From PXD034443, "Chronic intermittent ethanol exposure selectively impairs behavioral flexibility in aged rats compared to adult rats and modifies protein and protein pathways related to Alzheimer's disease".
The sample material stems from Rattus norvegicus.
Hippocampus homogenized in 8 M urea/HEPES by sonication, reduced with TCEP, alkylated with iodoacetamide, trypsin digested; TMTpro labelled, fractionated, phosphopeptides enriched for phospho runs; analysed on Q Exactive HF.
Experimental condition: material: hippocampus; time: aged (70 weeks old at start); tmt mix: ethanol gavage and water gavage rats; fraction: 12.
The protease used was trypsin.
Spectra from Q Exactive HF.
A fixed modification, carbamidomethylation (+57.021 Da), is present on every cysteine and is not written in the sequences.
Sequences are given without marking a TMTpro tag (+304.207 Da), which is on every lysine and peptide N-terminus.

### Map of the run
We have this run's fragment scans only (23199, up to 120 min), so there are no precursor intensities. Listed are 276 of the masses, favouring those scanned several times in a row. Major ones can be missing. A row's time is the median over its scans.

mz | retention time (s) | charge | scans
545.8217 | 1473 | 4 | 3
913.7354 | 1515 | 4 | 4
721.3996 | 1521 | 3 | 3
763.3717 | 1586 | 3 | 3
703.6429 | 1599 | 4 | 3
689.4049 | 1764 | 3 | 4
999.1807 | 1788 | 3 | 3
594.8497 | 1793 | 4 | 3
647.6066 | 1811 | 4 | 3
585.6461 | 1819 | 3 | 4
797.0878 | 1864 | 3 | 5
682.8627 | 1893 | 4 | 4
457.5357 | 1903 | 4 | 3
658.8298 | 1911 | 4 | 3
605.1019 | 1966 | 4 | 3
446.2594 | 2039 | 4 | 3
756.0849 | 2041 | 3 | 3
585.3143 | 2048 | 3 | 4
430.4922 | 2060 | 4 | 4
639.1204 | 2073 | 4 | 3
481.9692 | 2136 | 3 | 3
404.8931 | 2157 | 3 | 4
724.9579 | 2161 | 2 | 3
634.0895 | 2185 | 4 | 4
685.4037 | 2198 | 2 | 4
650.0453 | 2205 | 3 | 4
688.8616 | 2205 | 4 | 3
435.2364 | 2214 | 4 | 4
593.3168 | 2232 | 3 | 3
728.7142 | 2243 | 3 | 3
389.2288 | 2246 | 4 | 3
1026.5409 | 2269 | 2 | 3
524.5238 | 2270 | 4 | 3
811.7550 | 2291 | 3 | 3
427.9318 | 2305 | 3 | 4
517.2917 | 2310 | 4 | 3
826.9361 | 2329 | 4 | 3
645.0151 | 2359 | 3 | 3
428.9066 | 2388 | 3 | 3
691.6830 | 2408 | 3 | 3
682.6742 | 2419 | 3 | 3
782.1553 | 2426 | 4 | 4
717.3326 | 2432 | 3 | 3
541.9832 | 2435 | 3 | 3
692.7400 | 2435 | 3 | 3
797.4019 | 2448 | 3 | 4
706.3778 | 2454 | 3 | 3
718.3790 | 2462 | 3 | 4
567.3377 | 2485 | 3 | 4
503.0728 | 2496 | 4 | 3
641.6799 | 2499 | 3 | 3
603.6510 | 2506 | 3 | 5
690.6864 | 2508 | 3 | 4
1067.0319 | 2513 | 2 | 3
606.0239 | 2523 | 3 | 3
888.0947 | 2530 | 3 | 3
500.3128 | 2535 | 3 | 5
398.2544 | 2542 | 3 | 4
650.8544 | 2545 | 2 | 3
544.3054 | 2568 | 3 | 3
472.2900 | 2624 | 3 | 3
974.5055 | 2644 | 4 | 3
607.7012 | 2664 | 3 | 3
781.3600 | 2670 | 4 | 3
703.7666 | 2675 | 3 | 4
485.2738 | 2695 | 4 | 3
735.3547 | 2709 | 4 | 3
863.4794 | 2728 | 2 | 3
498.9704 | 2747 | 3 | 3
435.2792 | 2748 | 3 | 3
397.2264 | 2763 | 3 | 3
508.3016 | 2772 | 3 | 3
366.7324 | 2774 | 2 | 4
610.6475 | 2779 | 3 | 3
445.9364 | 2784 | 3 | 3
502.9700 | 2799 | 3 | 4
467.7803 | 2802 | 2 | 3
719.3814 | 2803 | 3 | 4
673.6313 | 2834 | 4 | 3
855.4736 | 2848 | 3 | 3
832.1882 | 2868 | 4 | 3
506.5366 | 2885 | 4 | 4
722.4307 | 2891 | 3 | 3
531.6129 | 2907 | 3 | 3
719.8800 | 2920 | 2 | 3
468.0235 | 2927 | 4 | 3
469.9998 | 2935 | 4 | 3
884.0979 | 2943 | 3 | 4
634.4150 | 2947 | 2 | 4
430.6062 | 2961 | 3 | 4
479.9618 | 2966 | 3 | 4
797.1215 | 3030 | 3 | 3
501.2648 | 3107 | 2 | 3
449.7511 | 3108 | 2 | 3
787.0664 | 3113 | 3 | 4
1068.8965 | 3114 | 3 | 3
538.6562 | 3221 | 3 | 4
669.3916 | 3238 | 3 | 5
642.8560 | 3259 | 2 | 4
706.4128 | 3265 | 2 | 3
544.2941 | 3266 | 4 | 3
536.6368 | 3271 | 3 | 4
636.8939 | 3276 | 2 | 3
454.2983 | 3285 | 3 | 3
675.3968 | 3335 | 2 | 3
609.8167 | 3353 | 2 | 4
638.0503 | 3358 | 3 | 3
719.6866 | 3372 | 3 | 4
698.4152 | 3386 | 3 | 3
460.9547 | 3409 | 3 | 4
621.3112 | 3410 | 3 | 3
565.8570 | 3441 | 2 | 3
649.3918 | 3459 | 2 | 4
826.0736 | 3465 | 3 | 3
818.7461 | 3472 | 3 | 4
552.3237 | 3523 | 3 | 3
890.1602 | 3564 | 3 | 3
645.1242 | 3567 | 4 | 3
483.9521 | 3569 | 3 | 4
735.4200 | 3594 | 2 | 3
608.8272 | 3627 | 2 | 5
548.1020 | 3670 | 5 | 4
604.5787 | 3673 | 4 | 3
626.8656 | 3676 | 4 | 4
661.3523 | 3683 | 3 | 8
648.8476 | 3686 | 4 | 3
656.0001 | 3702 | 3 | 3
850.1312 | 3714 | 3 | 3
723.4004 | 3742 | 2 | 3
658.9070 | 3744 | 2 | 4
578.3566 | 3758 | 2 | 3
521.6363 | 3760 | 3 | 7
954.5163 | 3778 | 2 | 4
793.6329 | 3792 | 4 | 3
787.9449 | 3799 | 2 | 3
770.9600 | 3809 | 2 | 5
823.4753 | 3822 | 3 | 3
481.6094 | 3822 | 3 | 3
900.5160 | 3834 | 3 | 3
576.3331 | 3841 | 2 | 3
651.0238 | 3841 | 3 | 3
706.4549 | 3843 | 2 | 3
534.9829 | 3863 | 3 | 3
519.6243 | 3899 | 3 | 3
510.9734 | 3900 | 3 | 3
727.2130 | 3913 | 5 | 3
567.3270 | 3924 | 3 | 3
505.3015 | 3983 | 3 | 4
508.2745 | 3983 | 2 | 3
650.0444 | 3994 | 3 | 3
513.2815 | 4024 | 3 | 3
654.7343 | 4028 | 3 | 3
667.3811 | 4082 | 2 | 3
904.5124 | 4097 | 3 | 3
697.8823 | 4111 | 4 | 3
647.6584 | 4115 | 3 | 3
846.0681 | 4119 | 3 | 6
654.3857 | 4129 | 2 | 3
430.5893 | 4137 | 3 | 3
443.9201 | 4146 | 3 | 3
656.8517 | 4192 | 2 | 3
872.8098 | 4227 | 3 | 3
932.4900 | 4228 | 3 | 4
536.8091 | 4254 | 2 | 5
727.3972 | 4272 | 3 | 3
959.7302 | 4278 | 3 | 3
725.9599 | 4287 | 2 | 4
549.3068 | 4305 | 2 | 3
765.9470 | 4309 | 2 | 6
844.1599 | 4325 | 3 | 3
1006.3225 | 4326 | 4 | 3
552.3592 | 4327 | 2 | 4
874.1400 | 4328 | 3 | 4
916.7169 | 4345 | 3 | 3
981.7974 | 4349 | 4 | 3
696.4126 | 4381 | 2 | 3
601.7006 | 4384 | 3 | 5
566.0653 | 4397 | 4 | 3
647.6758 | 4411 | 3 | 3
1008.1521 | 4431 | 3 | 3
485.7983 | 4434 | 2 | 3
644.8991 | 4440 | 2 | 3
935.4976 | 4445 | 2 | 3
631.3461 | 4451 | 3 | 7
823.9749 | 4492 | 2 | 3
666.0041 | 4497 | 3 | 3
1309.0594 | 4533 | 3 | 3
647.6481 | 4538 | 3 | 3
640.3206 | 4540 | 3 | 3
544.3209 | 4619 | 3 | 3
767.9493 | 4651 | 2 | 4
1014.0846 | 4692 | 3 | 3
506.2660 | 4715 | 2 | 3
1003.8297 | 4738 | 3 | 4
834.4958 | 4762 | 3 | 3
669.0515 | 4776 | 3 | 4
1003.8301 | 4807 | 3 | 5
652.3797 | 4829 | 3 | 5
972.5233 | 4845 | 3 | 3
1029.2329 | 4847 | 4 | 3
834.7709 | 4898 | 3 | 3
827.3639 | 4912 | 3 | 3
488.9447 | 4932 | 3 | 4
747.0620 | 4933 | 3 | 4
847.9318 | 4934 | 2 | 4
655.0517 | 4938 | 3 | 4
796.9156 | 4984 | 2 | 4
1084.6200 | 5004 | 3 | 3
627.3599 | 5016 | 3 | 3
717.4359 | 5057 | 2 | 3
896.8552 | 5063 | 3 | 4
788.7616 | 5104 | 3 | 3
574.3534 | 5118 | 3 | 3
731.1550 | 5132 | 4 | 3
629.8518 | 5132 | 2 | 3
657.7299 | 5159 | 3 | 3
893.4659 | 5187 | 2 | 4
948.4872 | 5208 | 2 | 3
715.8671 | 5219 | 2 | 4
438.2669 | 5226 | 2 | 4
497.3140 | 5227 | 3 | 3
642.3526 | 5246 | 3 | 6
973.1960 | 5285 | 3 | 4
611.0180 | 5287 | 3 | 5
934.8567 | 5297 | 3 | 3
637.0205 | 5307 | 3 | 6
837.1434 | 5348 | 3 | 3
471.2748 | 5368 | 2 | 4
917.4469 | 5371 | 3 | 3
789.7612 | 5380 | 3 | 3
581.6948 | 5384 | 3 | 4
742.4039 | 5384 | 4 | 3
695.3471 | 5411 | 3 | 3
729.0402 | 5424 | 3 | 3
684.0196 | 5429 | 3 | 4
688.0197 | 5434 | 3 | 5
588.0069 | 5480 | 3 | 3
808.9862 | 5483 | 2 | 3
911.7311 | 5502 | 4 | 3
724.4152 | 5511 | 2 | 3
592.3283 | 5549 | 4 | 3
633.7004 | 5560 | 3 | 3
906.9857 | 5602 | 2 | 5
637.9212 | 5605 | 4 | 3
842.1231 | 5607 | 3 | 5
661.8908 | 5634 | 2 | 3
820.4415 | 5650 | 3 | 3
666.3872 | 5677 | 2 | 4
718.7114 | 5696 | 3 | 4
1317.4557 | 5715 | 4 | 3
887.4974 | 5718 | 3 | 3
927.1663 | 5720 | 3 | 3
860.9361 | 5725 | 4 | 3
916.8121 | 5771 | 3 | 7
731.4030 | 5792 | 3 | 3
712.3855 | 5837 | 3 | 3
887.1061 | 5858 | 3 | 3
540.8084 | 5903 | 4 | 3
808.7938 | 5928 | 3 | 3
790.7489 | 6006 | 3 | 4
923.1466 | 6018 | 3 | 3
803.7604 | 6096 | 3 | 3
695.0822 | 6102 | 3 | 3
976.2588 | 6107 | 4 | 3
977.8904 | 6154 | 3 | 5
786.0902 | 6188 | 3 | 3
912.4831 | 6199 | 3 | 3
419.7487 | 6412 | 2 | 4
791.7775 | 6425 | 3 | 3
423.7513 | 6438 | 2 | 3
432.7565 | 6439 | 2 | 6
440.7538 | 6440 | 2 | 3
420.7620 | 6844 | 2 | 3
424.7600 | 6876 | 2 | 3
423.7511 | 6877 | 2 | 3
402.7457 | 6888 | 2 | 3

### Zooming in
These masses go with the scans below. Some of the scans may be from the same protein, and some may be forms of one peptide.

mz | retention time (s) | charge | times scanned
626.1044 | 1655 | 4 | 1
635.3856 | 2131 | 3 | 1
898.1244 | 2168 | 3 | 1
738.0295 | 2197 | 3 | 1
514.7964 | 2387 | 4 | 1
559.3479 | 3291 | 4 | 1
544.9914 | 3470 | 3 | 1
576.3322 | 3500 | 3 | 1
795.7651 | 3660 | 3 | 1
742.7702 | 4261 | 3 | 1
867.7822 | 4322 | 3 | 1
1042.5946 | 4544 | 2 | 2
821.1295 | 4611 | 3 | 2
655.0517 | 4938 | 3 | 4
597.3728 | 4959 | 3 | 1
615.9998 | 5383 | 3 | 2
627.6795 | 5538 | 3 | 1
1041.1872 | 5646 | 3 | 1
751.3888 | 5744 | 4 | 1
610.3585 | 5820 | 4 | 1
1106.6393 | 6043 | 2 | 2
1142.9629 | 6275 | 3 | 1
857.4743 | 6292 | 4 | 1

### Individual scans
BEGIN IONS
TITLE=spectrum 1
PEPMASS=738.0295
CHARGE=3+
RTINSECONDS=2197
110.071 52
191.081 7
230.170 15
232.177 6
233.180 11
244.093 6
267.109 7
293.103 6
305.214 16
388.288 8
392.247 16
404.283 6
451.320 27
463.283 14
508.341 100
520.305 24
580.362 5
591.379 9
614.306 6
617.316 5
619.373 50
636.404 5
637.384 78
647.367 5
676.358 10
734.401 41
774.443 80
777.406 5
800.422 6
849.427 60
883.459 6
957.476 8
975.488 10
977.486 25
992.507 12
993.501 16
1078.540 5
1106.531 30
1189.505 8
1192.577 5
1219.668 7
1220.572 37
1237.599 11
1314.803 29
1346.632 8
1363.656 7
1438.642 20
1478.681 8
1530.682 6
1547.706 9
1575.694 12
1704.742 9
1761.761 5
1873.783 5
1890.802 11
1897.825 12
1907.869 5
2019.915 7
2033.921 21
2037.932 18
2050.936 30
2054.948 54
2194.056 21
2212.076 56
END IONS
Match: SAGVDDQENW[Dioxidation]HEGK 90%
Source protein: Cytosol aminopeptidase (Lap3, Q68FS4)
Ion assignments:
451.320  y1
508.341  y2
637.384  y3
774.443  y4
992.507  y5
1363.656  y8
1478.681  y9
392.247  b1
463.283  b2
520.305  b3
619.373  b4
734.401  b5
849.427  b6
977.486  b7
1106.531  b8
1220.572  b9
1438.642  b10
1575.694  b11
1704.742  b12
1761.761  b13
975.488  y5-NH3
1346.632  y8-NH3
591.379  a4
1078.540  a8
1192.577  a9
1547.706  a11
2212.076  precursor
244.093  internal-DQ
267.109  internal-HE
110.071  H immonium
305.214  cleaved tag

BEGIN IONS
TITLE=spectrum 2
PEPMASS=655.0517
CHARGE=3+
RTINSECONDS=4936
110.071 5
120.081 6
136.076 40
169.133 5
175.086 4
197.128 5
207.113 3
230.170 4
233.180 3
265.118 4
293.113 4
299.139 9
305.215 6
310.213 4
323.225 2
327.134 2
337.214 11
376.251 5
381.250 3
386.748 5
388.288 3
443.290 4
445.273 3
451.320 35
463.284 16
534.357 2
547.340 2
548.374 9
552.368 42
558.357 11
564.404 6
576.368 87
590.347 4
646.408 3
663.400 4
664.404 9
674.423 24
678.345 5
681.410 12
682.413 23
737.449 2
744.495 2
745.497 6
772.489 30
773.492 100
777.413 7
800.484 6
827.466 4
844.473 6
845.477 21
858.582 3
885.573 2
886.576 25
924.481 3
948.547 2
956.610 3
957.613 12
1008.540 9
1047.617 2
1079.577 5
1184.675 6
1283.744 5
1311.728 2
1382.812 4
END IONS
Match: ASIPVIAYYETK 99%
Source protein: Adenylate kinase 5 (Ak5, A0A8I6GL77)
Ion assignments:
451.320  y1
552.368  y2
681.410  y3
844.473  y4
376.251  b1
463.284  b2
576.368  b3
772.489  b5
885.573  b6
956.610  b7
534.357  y2-H2O
663.400  y3-H2O
445.273  b2-H2O
558.357  b3-H2O
548.374  a3
744.495  a5
169.133  internal-PV-CO
197.128  internal-PV
265.118  internal-YE-CO
293.113  internal-YE
299.139  internal-YY-CO
310.213  internal-IPV
327.134  internal-YY
381.250  internal-PVIA
136.076  Y immonium
305.215  cleaved tag

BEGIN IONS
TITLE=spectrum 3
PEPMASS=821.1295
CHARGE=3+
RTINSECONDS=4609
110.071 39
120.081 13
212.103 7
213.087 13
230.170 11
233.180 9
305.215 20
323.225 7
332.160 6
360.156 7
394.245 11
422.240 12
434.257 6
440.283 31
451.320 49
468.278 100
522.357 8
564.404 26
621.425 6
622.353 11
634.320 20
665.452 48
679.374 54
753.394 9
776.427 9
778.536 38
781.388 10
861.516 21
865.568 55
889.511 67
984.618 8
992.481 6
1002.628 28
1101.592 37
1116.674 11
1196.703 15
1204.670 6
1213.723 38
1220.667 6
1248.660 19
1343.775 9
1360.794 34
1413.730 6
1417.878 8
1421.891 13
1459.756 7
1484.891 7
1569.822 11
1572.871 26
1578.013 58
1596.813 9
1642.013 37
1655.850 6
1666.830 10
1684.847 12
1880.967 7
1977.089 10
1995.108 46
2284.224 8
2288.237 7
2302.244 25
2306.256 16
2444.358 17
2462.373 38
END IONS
Match: YPGGPLPDFPNHSLTLK 99%
Source protein: Adhesion G protein-coupled receptor B1 (Adgrb1, C0HL12)
Ion assignments:
451.320  y1
564.404  y2
665.452  y3
778.536  y4
865.568  y5
1002.628  y6
1116.674  y7
1213.723  y8
1360.794  y9
1572.871  y11
468.278  b1
622.353  b3
679.374  b4
776.427  b5
889.511  b6
1101.592  b8
1248.660  b9
1459.756  b11
1596.813  b12
984.618  y6-H2O
1196.703  y8-NH3
1343.775  y9-NH3
1977.089  y16-NH3
1666.830  b13-NH3
1880.967  b15-NH3
440.283  a1
861.516  a6
1220.667  a9
212.103  internal-PN
213.087  internal-PD
360.156  internal-PDF
422.240  internal-PGGPL
110.071  H immonium
120.081  F immonium
305.215  cleaved tag

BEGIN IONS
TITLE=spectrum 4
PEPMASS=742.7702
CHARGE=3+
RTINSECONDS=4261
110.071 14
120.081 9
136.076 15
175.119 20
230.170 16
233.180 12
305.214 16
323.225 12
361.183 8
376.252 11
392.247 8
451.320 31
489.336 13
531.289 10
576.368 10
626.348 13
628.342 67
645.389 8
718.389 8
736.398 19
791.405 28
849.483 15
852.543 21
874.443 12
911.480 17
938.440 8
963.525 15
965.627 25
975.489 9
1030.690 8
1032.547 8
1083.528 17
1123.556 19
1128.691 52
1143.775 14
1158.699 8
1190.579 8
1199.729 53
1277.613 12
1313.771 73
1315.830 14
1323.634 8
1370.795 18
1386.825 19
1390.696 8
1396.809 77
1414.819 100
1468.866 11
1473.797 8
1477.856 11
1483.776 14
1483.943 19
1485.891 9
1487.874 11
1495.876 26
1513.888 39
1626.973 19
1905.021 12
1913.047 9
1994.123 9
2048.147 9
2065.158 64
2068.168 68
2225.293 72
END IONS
Match: SSFIGDGDIFKK 90%
Source protein: Adhesion G protein-coupled receptor B1 (Adgrb1, C0HL12)
Ion assignments:
451.320  y1
1030.690  y3
1143.775  y4
1315.830  y6
1487.874  y8
392.247  b1
626.348  b3
911.480  b6
1083.528  b8
120.081  F immonium
305.214  cleaved tag

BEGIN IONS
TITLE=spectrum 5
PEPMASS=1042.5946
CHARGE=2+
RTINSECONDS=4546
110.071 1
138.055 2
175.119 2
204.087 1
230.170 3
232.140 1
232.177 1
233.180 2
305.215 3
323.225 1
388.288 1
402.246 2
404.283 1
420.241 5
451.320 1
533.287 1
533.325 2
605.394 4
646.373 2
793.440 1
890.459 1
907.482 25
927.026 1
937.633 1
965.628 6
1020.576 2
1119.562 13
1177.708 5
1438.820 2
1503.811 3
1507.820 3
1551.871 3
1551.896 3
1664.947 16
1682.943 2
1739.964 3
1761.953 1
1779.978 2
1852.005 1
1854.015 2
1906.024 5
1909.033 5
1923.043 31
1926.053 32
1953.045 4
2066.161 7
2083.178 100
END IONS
Match: DIKPDNFLMGIGR 99%
Source protein: Casein kinase I isoform alpha (Csnk1a1, P97633)
Ion assignments:
175.119  y1
232.140  y2
402.246  y4
533.287  y5
646.373  y6
793.440  y7
907.482  y8
1119.562  y10
1551.871  y11
1664.947  y12
420.241  b1
533.325  b2
965.628  b3
1177.708  b5
1438.820  b7
1551.896  b8
1682.943  b9
1739.964  b10
927.026  b11^2
890.459  y8-NH3
937.633  a3
305.215  cleaved tag

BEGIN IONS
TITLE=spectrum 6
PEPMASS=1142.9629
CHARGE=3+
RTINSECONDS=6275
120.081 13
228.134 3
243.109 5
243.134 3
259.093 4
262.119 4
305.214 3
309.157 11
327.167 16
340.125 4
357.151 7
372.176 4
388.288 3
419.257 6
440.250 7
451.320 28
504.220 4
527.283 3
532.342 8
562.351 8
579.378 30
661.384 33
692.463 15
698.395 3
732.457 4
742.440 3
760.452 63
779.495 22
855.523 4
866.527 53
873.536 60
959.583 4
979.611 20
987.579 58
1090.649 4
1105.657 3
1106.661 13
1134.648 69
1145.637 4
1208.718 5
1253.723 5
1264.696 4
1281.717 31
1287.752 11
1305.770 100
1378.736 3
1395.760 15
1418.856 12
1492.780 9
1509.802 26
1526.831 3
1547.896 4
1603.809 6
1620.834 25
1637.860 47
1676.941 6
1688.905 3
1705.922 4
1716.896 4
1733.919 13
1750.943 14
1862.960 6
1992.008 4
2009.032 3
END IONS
Match: NLEVLNFFNNQIEELPTQISSLQK 99%
Source protein: Ras suppressor protein 1 (Rsu1, A0A8I5ZQM5)
Ion assignments:
451.320  y1
579.378  y2
692.463  y3
779.495  y4
866.527  y5
979.611  y6
1208.718  y8
1305.770  y9
1418.856  y10
1547.896  y11
1676.941  y12
419.257  b1
532.342  b2
661.384  b3
760.452  b4
873.536  b5
987.579  b6
1134.648  b7
1281.717  b8
1395.760  b9
1509.802  b10
1637.860  b11
1750.943  b12
2009.032  b14
562.351  y2-NH3
1090.649  y7-NH3
1287.752  y9-H2O
742.440  b4-H2O
855.523  b5-H2O
1264.696  b8-NH3
1378.736  b9-NH3
1492.780  b10-NH3
1620.834  b11-NH3
1733.919  b12-NH3
1862.960  b13-NH3
1992.008  b14-NH3
732.457  a4
959.583  a6
1106.661  a7
1253.723  a8
228.134  internal-LN
243.109  internal-NQ
243.134  internal-LE
259.093  internal-EE
262.119  internal-NF
309.157  internal-PTQ-H2O
327.167  internal-PTQ
357.151  internal-NNQ
372.176  internal-IEE
440.250  internal-LPTQ
504.220  internal-FNNQ
527.283  internal-PTQIS
120.081  F immonium
305.214  cleaved tag

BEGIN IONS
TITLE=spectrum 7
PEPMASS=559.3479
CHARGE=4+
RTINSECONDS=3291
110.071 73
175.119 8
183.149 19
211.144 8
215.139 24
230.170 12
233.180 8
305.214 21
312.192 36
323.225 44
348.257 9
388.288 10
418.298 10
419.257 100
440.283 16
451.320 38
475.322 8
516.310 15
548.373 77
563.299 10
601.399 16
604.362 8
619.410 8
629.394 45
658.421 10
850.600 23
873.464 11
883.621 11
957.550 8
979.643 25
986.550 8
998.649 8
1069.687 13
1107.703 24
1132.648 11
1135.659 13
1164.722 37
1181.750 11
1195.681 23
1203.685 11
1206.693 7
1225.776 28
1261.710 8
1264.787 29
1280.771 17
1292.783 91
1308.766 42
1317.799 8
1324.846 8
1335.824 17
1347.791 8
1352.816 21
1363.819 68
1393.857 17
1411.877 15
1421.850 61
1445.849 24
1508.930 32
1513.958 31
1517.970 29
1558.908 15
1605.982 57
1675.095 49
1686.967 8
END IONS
Match: NPLPPSVGVADKK 99%
Source protein: SERPINE1 mRNA-binding protein 1 (Serbp1, Q6AXS5)
Ion assignments:
451.320  y1
883.621  y2
998.649  y3
1069.687  y4
1225.776  y6
1324.846  y7
1411.877  y8
1508.930  y9
1605.982  y10
419.257  b1
516.310  b2
629.394  b3
1393.857  y8-H2O
601.399  a3
305.214  cleaved tag

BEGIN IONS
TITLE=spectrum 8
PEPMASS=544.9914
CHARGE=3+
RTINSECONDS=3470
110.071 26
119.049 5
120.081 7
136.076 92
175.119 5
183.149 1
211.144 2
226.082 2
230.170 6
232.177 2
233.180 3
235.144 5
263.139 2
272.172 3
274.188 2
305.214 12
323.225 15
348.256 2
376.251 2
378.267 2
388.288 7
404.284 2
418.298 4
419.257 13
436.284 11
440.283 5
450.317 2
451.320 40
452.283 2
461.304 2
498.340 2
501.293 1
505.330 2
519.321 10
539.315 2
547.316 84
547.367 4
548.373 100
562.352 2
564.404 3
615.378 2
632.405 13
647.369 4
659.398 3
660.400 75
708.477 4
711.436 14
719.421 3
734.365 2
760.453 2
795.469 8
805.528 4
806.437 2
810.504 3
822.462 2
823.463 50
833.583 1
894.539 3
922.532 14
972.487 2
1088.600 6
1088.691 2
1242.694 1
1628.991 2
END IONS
Match: NQIYVYPK 99%
Source protein: Dedicator of cytokinesis 10 (Dock10, A0ABK0KZN9)
Ion assignments:
451.320  y1
548.373  y2
711.436  y3
810.504  y4
419.257  b1
547.316  b2
660.400  b3
823.463  b4
922.532  b5
806.437  b4-NH3
519.321  a2
632.405  a3
795.469  a4
894.539  a5
539.315  precursor-NH3^3
235.144  internal-YV-CO
263.139  internal-YV
136.076  Y immonium
305.214  cleaved tag

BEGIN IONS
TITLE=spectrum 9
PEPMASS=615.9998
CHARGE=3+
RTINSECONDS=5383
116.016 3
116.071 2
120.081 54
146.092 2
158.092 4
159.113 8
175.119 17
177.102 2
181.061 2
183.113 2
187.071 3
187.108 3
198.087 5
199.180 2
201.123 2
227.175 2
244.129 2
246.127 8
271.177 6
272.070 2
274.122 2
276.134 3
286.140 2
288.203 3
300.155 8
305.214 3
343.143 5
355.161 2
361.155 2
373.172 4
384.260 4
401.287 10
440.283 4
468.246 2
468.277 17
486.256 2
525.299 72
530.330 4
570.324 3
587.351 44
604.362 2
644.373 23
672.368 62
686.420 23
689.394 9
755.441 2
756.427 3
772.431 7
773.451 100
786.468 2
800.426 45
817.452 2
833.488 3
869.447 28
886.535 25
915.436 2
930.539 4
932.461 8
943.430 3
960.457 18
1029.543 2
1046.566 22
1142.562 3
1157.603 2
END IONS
Match: YGFQCISVGELLR 99%
Source protein: Adenylate kinase 5 (Ak5, A0A8I6GL77)
Ion assignments:
175.119  y1
288.203  y2
401.287  y3
530.330  y4
587.351  y5
686.420  y6
773.451  y7
886.535  y8
1046.566  y9
468.277  b1
525.299  b2
672.368  b3
800.426  b4
960.457  b5
158.092  y1-NH3
271.177  y2-NH3
384.260  y3-NH3
570.324  y5-NH3
755.441  y7-H2O
756.427  y7-NH3
1029.543  y9-NH3
1157.603  y10-NH3
943.430  b5-NH3
1142.562  b7-H2O
440.283  a1
644.373  a3
772.431  a4
932.461  a5
159.113  internal-SV-CO
183.113  internal-IS-H2O
187.071  internal-GE
187.108  internal-SV
199.180  internal-LL-CO
201.123  internal-IS
227.175  internal-LL
244.129  internal-SVG
246.127  internal-CI-CO
274.122  internal-CI
276.134  internal-FQ
286.140  internal-VGE
300.155  internal-GEL
343.143  internal-CIS-H2O
361.155  internal-CIS
373.172  internal-SVGE
120.081  F immonium
305.214  cleaved tag

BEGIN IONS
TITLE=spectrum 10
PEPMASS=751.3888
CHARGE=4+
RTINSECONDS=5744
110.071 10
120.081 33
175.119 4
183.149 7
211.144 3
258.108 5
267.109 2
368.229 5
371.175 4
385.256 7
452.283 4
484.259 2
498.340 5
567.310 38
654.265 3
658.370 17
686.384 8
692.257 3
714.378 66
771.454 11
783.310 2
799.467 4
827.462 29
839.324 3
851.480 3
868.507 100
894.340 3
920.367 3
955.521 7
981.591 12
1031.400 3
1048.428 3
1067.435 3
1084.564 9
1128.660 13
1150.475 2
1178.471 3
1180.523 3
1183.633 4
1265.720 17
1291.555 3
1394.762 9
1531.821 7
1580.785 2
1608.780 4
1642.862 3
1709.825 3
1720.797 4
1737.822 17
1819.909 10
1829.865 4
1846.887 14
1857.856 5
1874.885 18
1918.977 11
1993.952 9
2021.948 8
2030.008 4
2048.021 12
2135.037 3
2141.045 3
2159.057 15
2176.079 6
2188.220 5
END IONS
Match: FDFLQEVCQHEHFIPLCLPIR 99%
Source protein: Dedicator of cytokinesis 10 (Dock10, A0ABK0KZN9)
Ion assignments:
175.119  y1
385.256  y3
498.340  y4
658.370  y5
771.454  y6
868.507  y7
981.591  y8
1128.660  y9
1265.720  y10
1394.762  y11
1531.821  y12
1819.909  y14
1918.977  y15
2048.021  y16
2176.079  y17
452.283  b1
567.310  b2
714.378  b3
827.462  b4
955.521  b5
1084.564  b6
1183.633  b7
1608.780  b10
1737.822  b11
1874.885  b12
2021.948  b13
2135.037  b14
368.229  y3-NH3
851.480  y7-NH3
1642.862  y13-NH3
2030.008  y16-H2O
2159.057  y17-NH3
1720.797  b11-NH3
1857.856  b12-NH3
686.384  a3
799.467  a4
1580.785  a10
1709.825  a11
1846.887  a12
1993.952  a13
183.149  internal-IP-CO
211.144  internal-IP
258.108  internal-QE
267.109  internal-HE
371.175  internal-PLC
484.259  internal-IPLC
110.071  H immonium
120.081  F immonium

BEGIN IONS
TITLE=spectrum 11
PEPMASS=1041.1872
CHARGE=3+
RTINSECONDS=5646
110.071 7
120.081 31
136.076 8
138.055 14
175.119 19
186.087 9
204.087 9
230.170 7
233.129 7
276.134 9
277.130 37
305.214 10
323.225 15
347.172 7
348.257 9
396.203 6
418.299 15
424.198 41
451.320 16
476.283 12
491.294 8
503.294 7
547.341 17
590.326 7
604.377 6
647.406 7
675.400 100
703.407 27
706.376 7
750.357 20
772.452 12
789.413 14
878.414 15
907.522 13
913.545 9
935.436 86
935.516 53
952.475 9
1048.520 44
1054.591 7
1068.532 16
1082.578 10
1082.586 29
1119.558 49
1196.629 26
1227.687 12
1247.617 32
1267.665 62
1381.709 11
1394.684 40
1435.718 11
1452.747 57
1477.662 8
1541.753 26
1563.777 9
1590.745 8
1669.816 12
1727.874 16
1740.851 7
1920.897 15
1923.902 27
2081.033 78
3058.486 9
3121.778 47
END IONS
Match: LEQPYFNANAQFFQALGQCSSLQR 99%
Source protein: F-box and leucine-rich repeat protein 18 (Fbxl18, D3ZU50)
Ion assignments:
175.119  y1
503.294  y4
590.326  y5
750.357  y6
878.414  y7
935.436  y8
1048.520  y9
1119.558  y10
1247.617  y11
1394.684  y12
1541.753  y13
1669.816  y14
1740.851  y15
418.299  b1
547.341  b2
675.400  b3
772.452  b4
935.516  b5
1082.586  b6
1196.629  b7
1267.665  b8
1381.709  b9
1452.747  b10
1727.874  b12
1435.718  b10-NH3
1563.777  b11-NH3
647.406  a3
907.522  a5
1054.591  a6
186.087  internal-NA
276.134  internal-QF
347.172  internal-AQF
120.081  F immonium
136.076  Y immonium
305.214  cleaved tag

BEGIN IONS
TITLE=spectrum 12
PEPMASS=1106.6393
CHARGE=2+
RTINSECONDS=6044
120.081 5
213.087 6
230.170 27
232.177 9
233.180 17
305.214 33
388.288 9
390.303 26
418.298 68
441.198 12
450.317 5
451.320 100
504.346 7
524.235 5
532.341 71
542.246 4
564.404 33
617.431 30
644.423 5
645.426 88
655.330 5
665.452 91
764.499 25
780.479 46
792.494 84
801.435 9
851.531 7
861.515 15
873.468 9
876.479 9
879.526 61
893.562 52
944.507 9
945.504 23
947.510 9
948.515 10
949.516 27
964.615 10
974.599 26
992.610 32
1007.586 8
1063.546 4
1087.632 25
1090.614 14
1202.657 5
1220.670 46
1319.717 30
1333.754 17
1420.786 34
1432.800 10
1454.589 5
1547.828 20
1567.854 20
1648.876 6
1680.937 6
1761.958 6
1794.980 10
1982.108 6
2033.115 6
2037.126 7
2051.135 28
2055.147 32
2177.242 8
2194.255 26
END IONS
Match: LNLFSLDPDIDTLK 99%
Source protein: Dedicator of cytokinesis 10 (Dock10, A0ABK0KZN9)
Ion assignments:
451.320  y1
564.404  y2
665.452  y3
780.479  y4
893.562  y5
1220.670  y8
1333.754  y9
1420.786  y10
1567.854  y11
1680.937  y12
1794.980  y13
418.298  b1
532.341  b2
645.426  b3
792.494  b4
879.526  b5
992.610  b6
1319.717  b9
1432.800  b10
1547.828  b11
1648.876  b12
1761.958  b13
1087.632  y7-H2O
1202.657  y8-H2O
861.515  b5-H2O
974.599  b6-H2O
1090.614  b7-NH3
390.303  a1
504.346  a2
617.431  a3
764.499  a4
851.531  a5
964.615  a6
213.087  internal-DP
441.198  internal-LDPD
542.246  internal-PDIDT
655.330  internal-PDIDTL
120.081  F immonium
305.214  cleaved tag

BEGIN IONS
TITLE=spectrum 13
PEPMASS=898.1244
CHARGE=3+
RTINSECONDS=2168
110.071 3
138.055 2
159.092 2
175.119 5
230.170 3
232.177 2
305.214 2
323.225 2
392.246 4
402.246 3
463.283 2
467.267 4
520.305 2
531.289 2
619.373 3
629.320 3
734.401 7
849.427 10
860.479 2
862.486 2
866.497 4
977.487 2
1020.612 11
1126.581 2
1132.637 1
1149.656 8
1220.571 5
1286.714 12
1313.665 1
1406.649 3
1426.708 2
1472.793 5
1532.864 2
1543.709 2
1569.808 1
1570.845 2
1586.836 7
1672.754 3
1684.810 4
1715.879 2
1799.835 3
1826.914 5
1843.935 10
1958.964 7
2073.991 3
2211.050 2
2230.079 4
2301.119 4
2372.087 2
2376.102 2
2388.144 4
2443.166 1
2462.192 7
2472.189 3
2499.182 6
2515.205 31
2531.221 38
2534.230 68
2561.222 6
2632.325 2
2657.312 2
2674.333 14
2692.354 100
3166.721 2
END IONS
Compared with scan 1, the neutral mass is about 480.28 Da heavier. Recurring here: scan 1's b1, b2, b3, b4, b5, b6, b7 and b9. Moved by the same mass: scan 1's y5 to 1472.793 (y9 here), y8 to 1843.935 (y12 here), y9 to 1958.964 (y13 here).
Match: SAGVDDQENWHEGKENIR 99%
Source protein: Cytosol aminopeptidase (Lap3, Q68FS4)
Ion assignments:
175.119  y1
402.246  y3
531.289  y4
1020.612  y6
1149.656  y7
1286.714  y8
1472.793  y9
1586.836  y10
1715.879  y11
1843.935  y12
1958.964  y13
2073.991  y14
2230.079  y16
2301.119  y17
392.246  b1
463.283  b2
520.305  b3
619.373  b4
734.401  b5
849.427  b6
977.487  b7
1220.571  b9
1406.649  b10
1543.709  b11
1672.754  b12
1132.637  y7-NH3
1569.808  y10-NH3
1826.914  y12-NH3
2388.144  b16-NH3
2692.354  precursor
110.071  H immonium
159.092  W immonium
305.214  cleaved tag

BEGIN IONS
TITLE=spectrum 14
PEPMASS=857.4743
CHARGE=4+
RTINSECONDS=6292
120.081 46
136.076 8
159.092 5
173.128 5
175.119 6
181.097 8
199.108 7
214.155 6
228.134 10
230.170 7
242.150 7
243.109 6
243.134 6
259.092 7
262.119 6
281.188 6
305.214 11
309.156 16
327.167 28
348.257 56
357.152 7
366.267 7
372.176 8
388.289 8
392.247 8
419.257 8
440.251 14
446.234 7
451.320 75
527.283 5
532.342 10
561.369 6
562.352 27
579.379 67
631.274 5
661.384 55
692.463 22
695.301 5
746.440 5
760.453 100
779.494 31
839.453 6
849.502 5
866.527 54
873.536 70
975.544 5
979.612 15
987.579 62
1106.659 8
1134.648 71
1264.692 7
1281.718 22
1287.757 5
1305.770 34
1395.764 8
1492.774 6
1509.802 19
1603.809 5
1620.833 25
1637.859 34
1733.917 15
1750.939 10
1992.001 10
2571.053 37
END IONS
The same neutral mass as scan 6, at another charge and at about the same time. Shared peaks include that scan's b12, y1, y2, y3, y4, y5, y6 and y9.
Match: NLEVLNFFNNQIEELPTQISSLQK 99%
Source protein: Ras suppressor protein 1 (Rsu1, A0A8I5ZQM5)
Ion assignments:
451.320  y1
579.379  y2
692.463  y3
779.494  y4
866.527  y5
979.612  y6
1305.770  y9
419.257  b1
532.342  b2
661.384  b3
760.453  b4
873.536  b5
987.579  b6
1134.648  b7
1281.718  b8
1395.764  b9
1509.802  b10
1637.859  b11
1750.939  b12
561.369  y2-H2O
562.352  y2-NH3
849.502  y5-NH3
1287.757  y9-H2O
1264.692  b8-NH3
1492.774  b10-NH3
1620.833  b11-NH3
1733.917  b12-NH3
1992.001  b14-NH3
1106.659  a7
181.097  internal-PT-H2O
199.108  internal-PT
214.155  internal-QI-CO
228.134  internal-LN
242.150  internal-QI
243.109  internal-NQ
243.134  internal-LE
259.092  internal-EE
262.119  internal-NF
309.156  internal-PTQ-H2O
327.167  internal-PTQ
357.152  internal-NNQ
372.176  internal-IEE
440.251  internal-LPTQ
527.283  internal-PTQIS
120.081  F immonium
305.214  cleaved tag

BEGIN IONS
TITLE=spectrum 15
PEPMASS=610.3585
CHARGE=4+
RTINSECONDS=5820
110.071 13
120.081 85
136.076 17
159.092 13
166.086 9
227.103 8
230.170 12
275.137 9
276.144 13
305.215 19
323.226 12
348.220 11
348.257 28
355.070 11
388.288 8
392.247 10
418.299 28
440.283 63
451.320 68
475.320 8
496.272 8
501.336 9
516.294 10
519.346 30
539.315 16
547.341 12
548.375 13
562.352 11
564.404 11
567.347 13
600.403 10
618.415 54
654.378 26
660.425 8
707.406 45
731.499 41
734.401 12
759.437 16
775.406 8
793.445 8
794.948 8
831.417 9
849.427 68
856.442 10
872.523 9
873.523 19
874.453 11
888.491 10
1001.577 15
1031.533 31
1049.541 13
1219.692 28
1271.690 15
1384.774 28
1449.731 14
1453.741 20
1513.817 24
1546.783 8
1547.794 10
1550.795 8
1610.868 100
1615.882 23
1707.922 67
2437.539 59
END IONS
Match: no reliable match

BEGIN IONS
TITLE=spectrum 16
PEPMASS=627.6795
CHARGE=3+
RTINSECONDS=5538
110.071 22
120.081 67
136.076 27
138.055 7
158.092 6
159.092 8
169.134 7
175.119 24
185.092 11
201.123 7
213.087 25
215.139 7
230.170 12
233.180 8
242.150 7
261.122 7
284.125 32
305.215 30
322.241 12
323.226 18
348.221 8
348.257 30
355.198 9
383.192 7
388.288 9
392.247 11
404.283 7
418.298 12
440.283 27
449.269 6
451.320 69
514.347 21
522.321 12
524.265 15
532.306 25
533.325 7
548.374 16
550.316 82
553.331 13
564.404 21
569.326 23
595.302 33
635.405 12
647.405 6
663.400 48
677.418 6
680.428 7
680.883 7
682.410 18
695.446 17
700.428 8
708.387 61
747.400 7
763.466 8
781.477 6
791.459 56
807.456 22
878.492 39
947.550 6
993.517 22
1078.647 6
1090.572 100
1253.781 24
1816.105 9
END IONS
Match: SGTLQPDAVLAFMAR 99%
Source protein: F-box and leucine-rich repeat protein 18 (Fbxl18, D3ZU50)
Ion assignments:
175.119  y1
524.265  y4
595.302  y5
708.387  y6
807.456  y7
878.492  y8
993.517  y9
1090.572  y10
392.247  b1
449.269  b2
550.316  b3
663.400  b4
791.459  b5
158.092  y1-NH3
532.306  b3-H2O
522.321  a3
635.405  a4
763.466  a5
185.092  internal-PD-CO
213.087  internal-PD
215.139  internal-TL
242.150  internal-LQ
284.125  internal-PDA
383.192  internal-PDAV
120.081  F immonium
305.215  cleaved tag

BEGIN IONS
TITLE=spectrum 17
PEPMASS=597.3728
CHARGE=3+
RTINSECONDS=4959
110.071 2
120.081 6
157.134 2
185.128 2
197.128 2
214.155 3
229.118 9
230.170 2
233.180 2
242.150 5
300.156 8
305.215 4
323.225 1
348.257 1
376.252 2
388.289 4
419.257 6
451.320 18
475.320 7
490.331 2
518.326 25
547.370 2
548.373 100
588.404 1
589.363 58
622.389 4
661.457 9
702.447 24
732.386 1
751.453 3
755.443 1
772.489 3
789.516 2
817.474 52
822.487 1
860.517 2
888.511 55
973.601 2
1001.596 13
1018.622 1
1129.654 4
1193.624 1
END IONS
Match: NVALDALQLPK 99%
Source protein: F-box and leucine-rich repeat protein 18 (Fbxl18, D3ZU50)
Ion assignments:
451.320  y1
548.373  y2
661.457  y3
789.516  y4
419.257  b1
518.326  b2
589.363  b3
702.447  b4
817.474  b5
888.511  b6
1001.596  b7
1129.654  b8
772.489  y4-NH3
490.331  a2
860.517  a6
973.601  a7
157.134  internal-AL-CO
185.128  internal-AL
214.155  internal-LQ-CO
229.118  internal-LD
242.150  internal-LQ
300.156  internal-ALD
305.215  cleaved tag

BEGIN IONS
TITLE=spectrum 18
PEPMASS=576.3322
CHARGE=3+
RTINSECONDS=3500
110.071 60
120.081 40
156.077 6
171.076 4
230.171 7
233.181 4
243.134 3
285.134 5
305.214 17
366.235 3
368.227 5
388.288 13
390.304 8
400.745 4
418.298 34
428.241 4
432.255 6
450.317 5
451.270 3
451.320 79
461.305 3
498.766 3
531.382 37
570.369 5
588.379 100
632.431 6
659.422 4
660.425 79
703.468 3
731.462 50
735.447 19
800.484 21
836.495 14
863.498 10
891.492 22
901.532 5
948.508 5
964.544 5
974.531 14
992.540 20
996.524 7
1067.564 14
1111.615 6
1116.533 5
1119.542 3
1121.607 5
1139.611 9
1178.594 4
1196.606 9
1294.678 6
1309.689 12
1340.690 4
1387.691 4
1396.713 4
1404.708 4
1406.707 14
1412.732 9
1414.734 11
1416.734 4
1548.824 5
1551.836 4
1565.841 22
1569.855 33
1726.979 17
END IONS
Match: LLEACTFHK 99%
Source protein: Serotransferrin (Tf, P12346)
Ion assignments:
451.320  y1
588.379  y2
735.447  y3
368.227  y3^2
836.495  y4
996.524  y5
498.766  y5^2
1067.564  y6
1196.606  y7
1309.689  y8
418.298  b1
531.382  b2
660.425  b3
731.462  b4
891.492  b5
992.540  b6
1139.611  b7
570.369  y2-H2O
1178.594  y7-H2O
974.531  b6-H2O
1121.607  b7-H2O
390.304  a1
632.431  a3
703.468  a4
863.498  a5
964.544  a6
1111.615  a7
1726.979  precursor
243.134  internal-LE
285.134  internal-FH
110.071  H immonium
120.081  F immonium
305.214  cleaved tag

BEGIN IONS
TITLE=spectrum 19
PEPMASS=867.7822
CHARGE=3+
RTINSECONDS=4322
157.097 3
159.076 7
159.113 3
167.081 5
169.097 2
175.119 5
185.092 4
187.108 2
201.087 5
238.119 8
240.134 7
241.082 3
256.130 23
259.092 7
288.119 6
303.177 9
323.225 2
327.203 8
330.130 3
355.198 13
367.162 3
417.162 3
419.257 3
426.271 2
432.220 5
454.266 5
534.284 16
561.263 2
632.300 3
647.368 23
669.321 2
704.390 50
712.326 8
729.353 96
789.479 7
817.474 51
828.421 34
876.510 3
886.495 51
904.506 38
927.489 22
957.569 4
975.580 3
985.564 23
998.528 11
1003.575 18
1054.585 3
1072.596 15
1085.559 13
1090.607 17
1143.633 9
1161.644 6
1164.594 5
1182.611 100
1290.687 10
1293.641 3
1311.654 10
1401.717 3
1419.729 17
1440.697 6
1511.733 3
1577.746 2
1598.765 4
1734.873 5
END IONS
Match: NDLGLSVSAEEPSAVVPAEEQR 99%
Source protein: Transmembrane protein 132A (Tmem132a, Q80WF4)
Ion assignments:
175.119  y1
303.177  y2
432.220  y3
561.263  y4
632.300  y5
729.353  y6
828.421  y7
927.489  y8
998.528  y9
1085.559  y10
1182.611  y11
1311.654  y12
1440.697  y13
1511.733  y14
1598.765  y15
419.257  b1
534.284  b2
647.368  b3
704.390  b4
817.474  b5
904.506  b6
1003.575  b7
1090.607  b8
1161.644  b9
1290.687  b10
1419.729  b11
712.326  y6-NH3
1164.594  y11-H2O
1293.641  y12-H2O
886.495  b6-H2O
985.564  b7-H2O
1072.596  b8-H2O
1143.633  b9-H2O
1401.717  b11-H2O
789.479  a5
876.510  a6
975.580  a7
157.097  internal-PS-CO
159.076  internal-SA
159.113  internal-SV-CO
167.081  internal-PS-H2O
169.097  internal-PA
185.092  internal-PS
187.108  internal-SV
201.087  internal-AE
238.119  internal-PSA-H2O
241.082  internal-EE-H2O
256.130  internal-PSA
259.092  internal-EE
288.119  internal-SAE
330.130  internal-AEE
355.198  internal-PSAV
417.162  internal-SAEE
454.266  internal-PSAVV

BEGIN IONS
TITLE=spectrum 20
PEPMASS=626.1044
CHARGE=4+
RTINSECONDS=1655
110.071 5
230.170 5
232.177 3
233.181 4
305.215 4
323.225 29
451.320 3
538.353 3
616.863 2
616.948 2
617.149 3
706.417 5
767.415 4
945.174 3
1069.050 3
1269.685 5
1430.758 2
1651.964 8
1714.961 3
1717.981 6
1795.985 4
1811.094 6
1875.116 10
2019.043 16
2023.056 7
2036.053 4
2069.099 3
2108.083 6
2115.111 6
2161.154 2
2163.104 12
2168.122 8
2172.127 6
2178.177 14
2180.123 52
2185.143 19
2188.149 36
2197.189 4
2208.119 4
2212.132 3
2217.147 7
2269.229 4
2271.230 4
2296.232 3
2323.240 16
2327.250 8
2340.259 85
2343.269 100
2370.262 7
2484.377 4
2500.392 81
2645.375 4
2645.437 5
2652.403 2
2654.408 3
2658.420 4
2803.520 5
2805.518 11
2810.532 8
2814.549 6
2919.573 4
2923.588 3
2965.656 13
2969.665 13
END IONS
Match: not identified

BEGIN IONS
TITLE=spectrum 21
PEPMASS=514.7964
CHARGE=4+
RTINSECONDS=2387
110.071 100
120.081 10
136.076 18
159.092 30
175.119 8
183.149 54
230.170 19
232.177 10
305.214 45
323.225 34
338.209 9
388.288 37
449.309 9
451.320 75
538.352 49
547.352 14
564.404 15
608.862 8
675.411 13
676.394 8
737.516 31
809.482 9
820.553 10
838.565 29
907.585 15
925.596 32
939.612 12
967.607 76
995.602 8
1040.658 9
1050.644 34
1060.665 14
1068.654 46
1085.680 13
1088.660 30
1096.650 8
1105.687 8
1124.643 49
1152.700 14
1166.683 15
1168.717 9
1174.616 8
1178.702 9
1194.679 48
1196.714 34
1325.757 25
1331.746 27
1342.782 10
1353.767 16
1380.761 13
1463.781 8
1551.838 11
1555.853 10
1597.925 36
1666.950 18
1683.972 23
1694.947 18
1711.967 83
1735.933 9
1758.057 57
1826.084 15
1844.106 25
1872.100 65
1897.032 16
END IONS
Match: KTSYQDCIK picked at isotope +1 90%
Source protein: Serotransferrin (Tf, P12346)
Ion assignments:
451.320  y1
564.404  y2
737.516  b1
838.565  b2
925.596  b3
1088.660  b4
608.862  b5^2
1331.746  b6
820.553  b2-H2O
907.585  b3-H2O
1060.665  a4
136.076  Y immonium
305.214  cleaved tag

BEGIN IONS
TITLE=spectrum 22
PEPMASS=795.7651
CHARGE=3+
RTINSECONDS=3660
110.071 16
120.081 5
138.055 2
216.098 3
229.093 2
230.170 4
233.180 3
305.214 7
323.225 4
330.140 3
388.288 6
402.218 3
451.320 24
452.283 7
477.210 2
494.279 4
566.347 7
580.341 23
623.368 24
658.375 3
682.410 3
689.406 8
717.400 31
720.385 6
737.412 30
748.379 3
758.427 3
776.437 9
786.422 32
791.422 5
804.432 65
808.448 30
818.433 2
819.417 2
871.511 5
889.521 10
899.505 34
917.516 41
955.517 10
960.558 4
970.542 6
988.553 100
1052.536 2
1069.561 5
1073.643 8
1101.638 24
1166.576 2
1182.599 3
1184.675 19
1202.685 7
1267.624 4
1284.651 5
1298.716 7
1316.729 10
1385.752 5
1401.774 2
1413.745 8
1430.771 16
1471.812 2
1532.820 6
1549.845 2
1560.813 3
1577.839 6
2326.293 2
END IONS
Match: FQHSLAITNNFANGDK 99%
Source protein: Dedicator of cytokinesis 10 (Dock10, A0ABK0KZN9)
Ion assignments:
451.320  y1
566.347  y2
623.368  y3
737.412  y4
808.448  y5
955.517  y6
1069.561  y7
1284.651  y9
452.283  b1
580.341  b2
717.400  b3
804.432  b4
917.516  b5
988.553  b6
1101.638  b7
1202.685  b8
1316.729  b9
1430.771  b10
1577.839  b11
720.385  y4-NH3
1052.536  y7-NH3
1166.576  y8-NH3
1267.624  y9-NH3
786.422  b4-H2O
899.505  b5-H2O
970.542  b6-H2O
1184.675  b8-H2O
1298.716  b9-H2O
1413.745  b10-NH3
1560.813  b11-NH3
689.406  a3
776.437  a4
889.521  a5
960.558  a6
1073.643  a7
1549.845  a11
216.098  internal-TN
229.093  internal-NN
330.140  internal-TNN
477.210  internal-TNNF
110.071  H immonium
120.081  F immonium
305.214  cleaved tag

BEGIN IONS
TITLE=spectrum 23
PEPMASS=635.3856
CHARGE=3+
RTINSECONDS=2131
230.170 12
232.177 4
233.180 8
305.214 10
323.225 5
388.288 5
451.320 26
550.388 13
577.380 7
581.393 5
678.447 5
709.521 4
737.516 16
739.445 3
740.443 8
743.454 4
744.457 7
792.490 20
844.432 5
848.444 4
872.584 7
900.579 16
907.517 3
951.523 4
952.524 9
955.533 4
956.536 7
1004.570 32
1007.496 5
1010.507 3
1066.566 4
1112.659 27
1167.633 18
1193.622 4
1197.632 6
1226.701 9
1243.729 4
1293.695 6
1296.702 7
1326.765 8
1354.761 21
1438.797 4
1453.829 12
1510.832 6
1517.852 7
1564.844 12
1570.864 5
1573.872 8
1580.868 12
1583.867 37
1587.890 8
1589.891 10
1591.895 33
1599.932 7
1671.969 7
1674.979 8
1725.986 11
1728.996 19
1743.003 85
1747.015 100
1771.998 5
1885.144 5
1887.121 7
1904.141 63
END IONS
Match: KYPDNQVK 99%
Source protein: Dedicator of cytokinesis 10 (Dock10, A0ABK0KZN9)
Ion assignments:
451.320  y1
550.388  y2
678.447  y3
792.490  y4
907.517  y5
1004.570  y6
1167.633  y7
737.516  b1
900.579  b2
1112.659  b4
1226.701  b5
1354.761  b6
1453.829  b7
709.521  a1
872.584  a2
1326.765  a6
1904.141  precursor
305.214  cleaved tag

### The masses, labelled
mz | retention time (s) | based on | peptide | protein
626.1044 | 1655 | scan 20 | unknown | -
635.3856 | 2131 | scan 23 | KYPDNQVK | Dock10
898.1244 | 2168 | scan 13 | SAGVDDQENWHEGKENIR | Lap3
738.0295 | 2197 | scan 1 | SAGVDDQENW[Dioxidation]HEGK | Lap3
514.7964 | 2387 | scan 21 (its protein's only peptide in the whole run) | KTSYQDCIK picked at isotope +1 | Tf (rests on one peptide)
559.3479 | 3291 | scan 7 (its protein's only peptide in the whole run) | NPLPPSVGVADKK | Serbp1 (rests on one peptide)
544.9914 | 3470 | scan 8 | NQIYVYPK | Dock10
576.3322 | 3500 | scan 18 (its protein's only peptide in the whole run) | LLEACTFHK | Tf (rests on one peptide)
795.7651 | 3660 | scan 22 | FQHSLAITNNFANGDK | Dock10
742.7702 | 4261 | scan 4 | SSFIGDGDIFKK | Adgrb1
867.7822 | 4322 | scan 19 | NDLGLSVSAEEPSAVVPAEEQR | Tmem132a
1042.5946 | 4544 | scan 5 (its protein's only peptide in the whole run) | DIKPDNFLMGIGR | Csnk1a1 (rests on one peptide)
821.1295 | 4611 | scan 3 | YPGGPLPDFPNHSLTLK | Adgrb1
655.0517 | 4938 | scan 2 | ASIPVIAYYETK | Ak5
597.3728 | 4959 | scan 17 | NVALDALQLPK | Fbxl18
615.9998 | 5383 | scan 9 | YGFQCISVGELLR | Ak5
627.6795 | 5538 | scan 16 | SGTLQPDAVLAFMAR | Fbxl18
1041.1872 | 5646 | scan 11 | LEQPYFNANAQFFQALGQCSSLQR | Fbxl18
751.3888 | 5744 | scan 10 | FDFLQEVCQHEHFIPLCLPIR | Dock10
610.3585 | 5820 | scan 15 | unknown | -
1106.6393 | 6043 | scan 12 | LNLFSLDPDIDTLK | Dock10
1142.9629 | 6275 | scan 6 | NLEVLNFFNNQIEELPTQISSLQK | Rsu1
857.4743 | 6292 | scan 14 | NLEVLNFFNNQIEELPTQISSLQK | Rsu1

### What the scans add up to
- Scans 1 and 13: 2 peptides of Cytosol aminopeptidase (Lap3, Q68FS4). These scans cover residues 105-122 of its 519 residues.
- Scans 2 and 9: 2 peptides of Adenylate kinase 5 (Ak5, A0A8I6GL77). These scans cover residues 212-224 and 580-591 of its 618 residues.
- Scans 3 and 4: 2 peptides of Adhesion G protein-coupled receptor B1 (Adgrb1, C0HL12). These scans cover residues 1288-1304 and 1311-1322 of its 1577 residues.
- Scans 8, 10, 12, 22 and 23: 5 peptides of Dedicator of cytokinesis 10 (Dock10, A0ABK0KZN9). These scans cover residues 370-383, 686-693, 1109-1129, 1641-1656 and 2103-2110 of its 2209 residues.
- Scans 11, 16 and 17: 3 peptides of F-box and leucine-rich repeat protein 18 (Fbxl18, D3ZU50). These scans cover residues 341-351, 647-670 and 677-691 of its 770 residues.
- Scans 18 and 21: 2 peptides of Serotransferrin (Tf, P12346). These scans cover residues 61-69 and 689-697 of its 698 residues.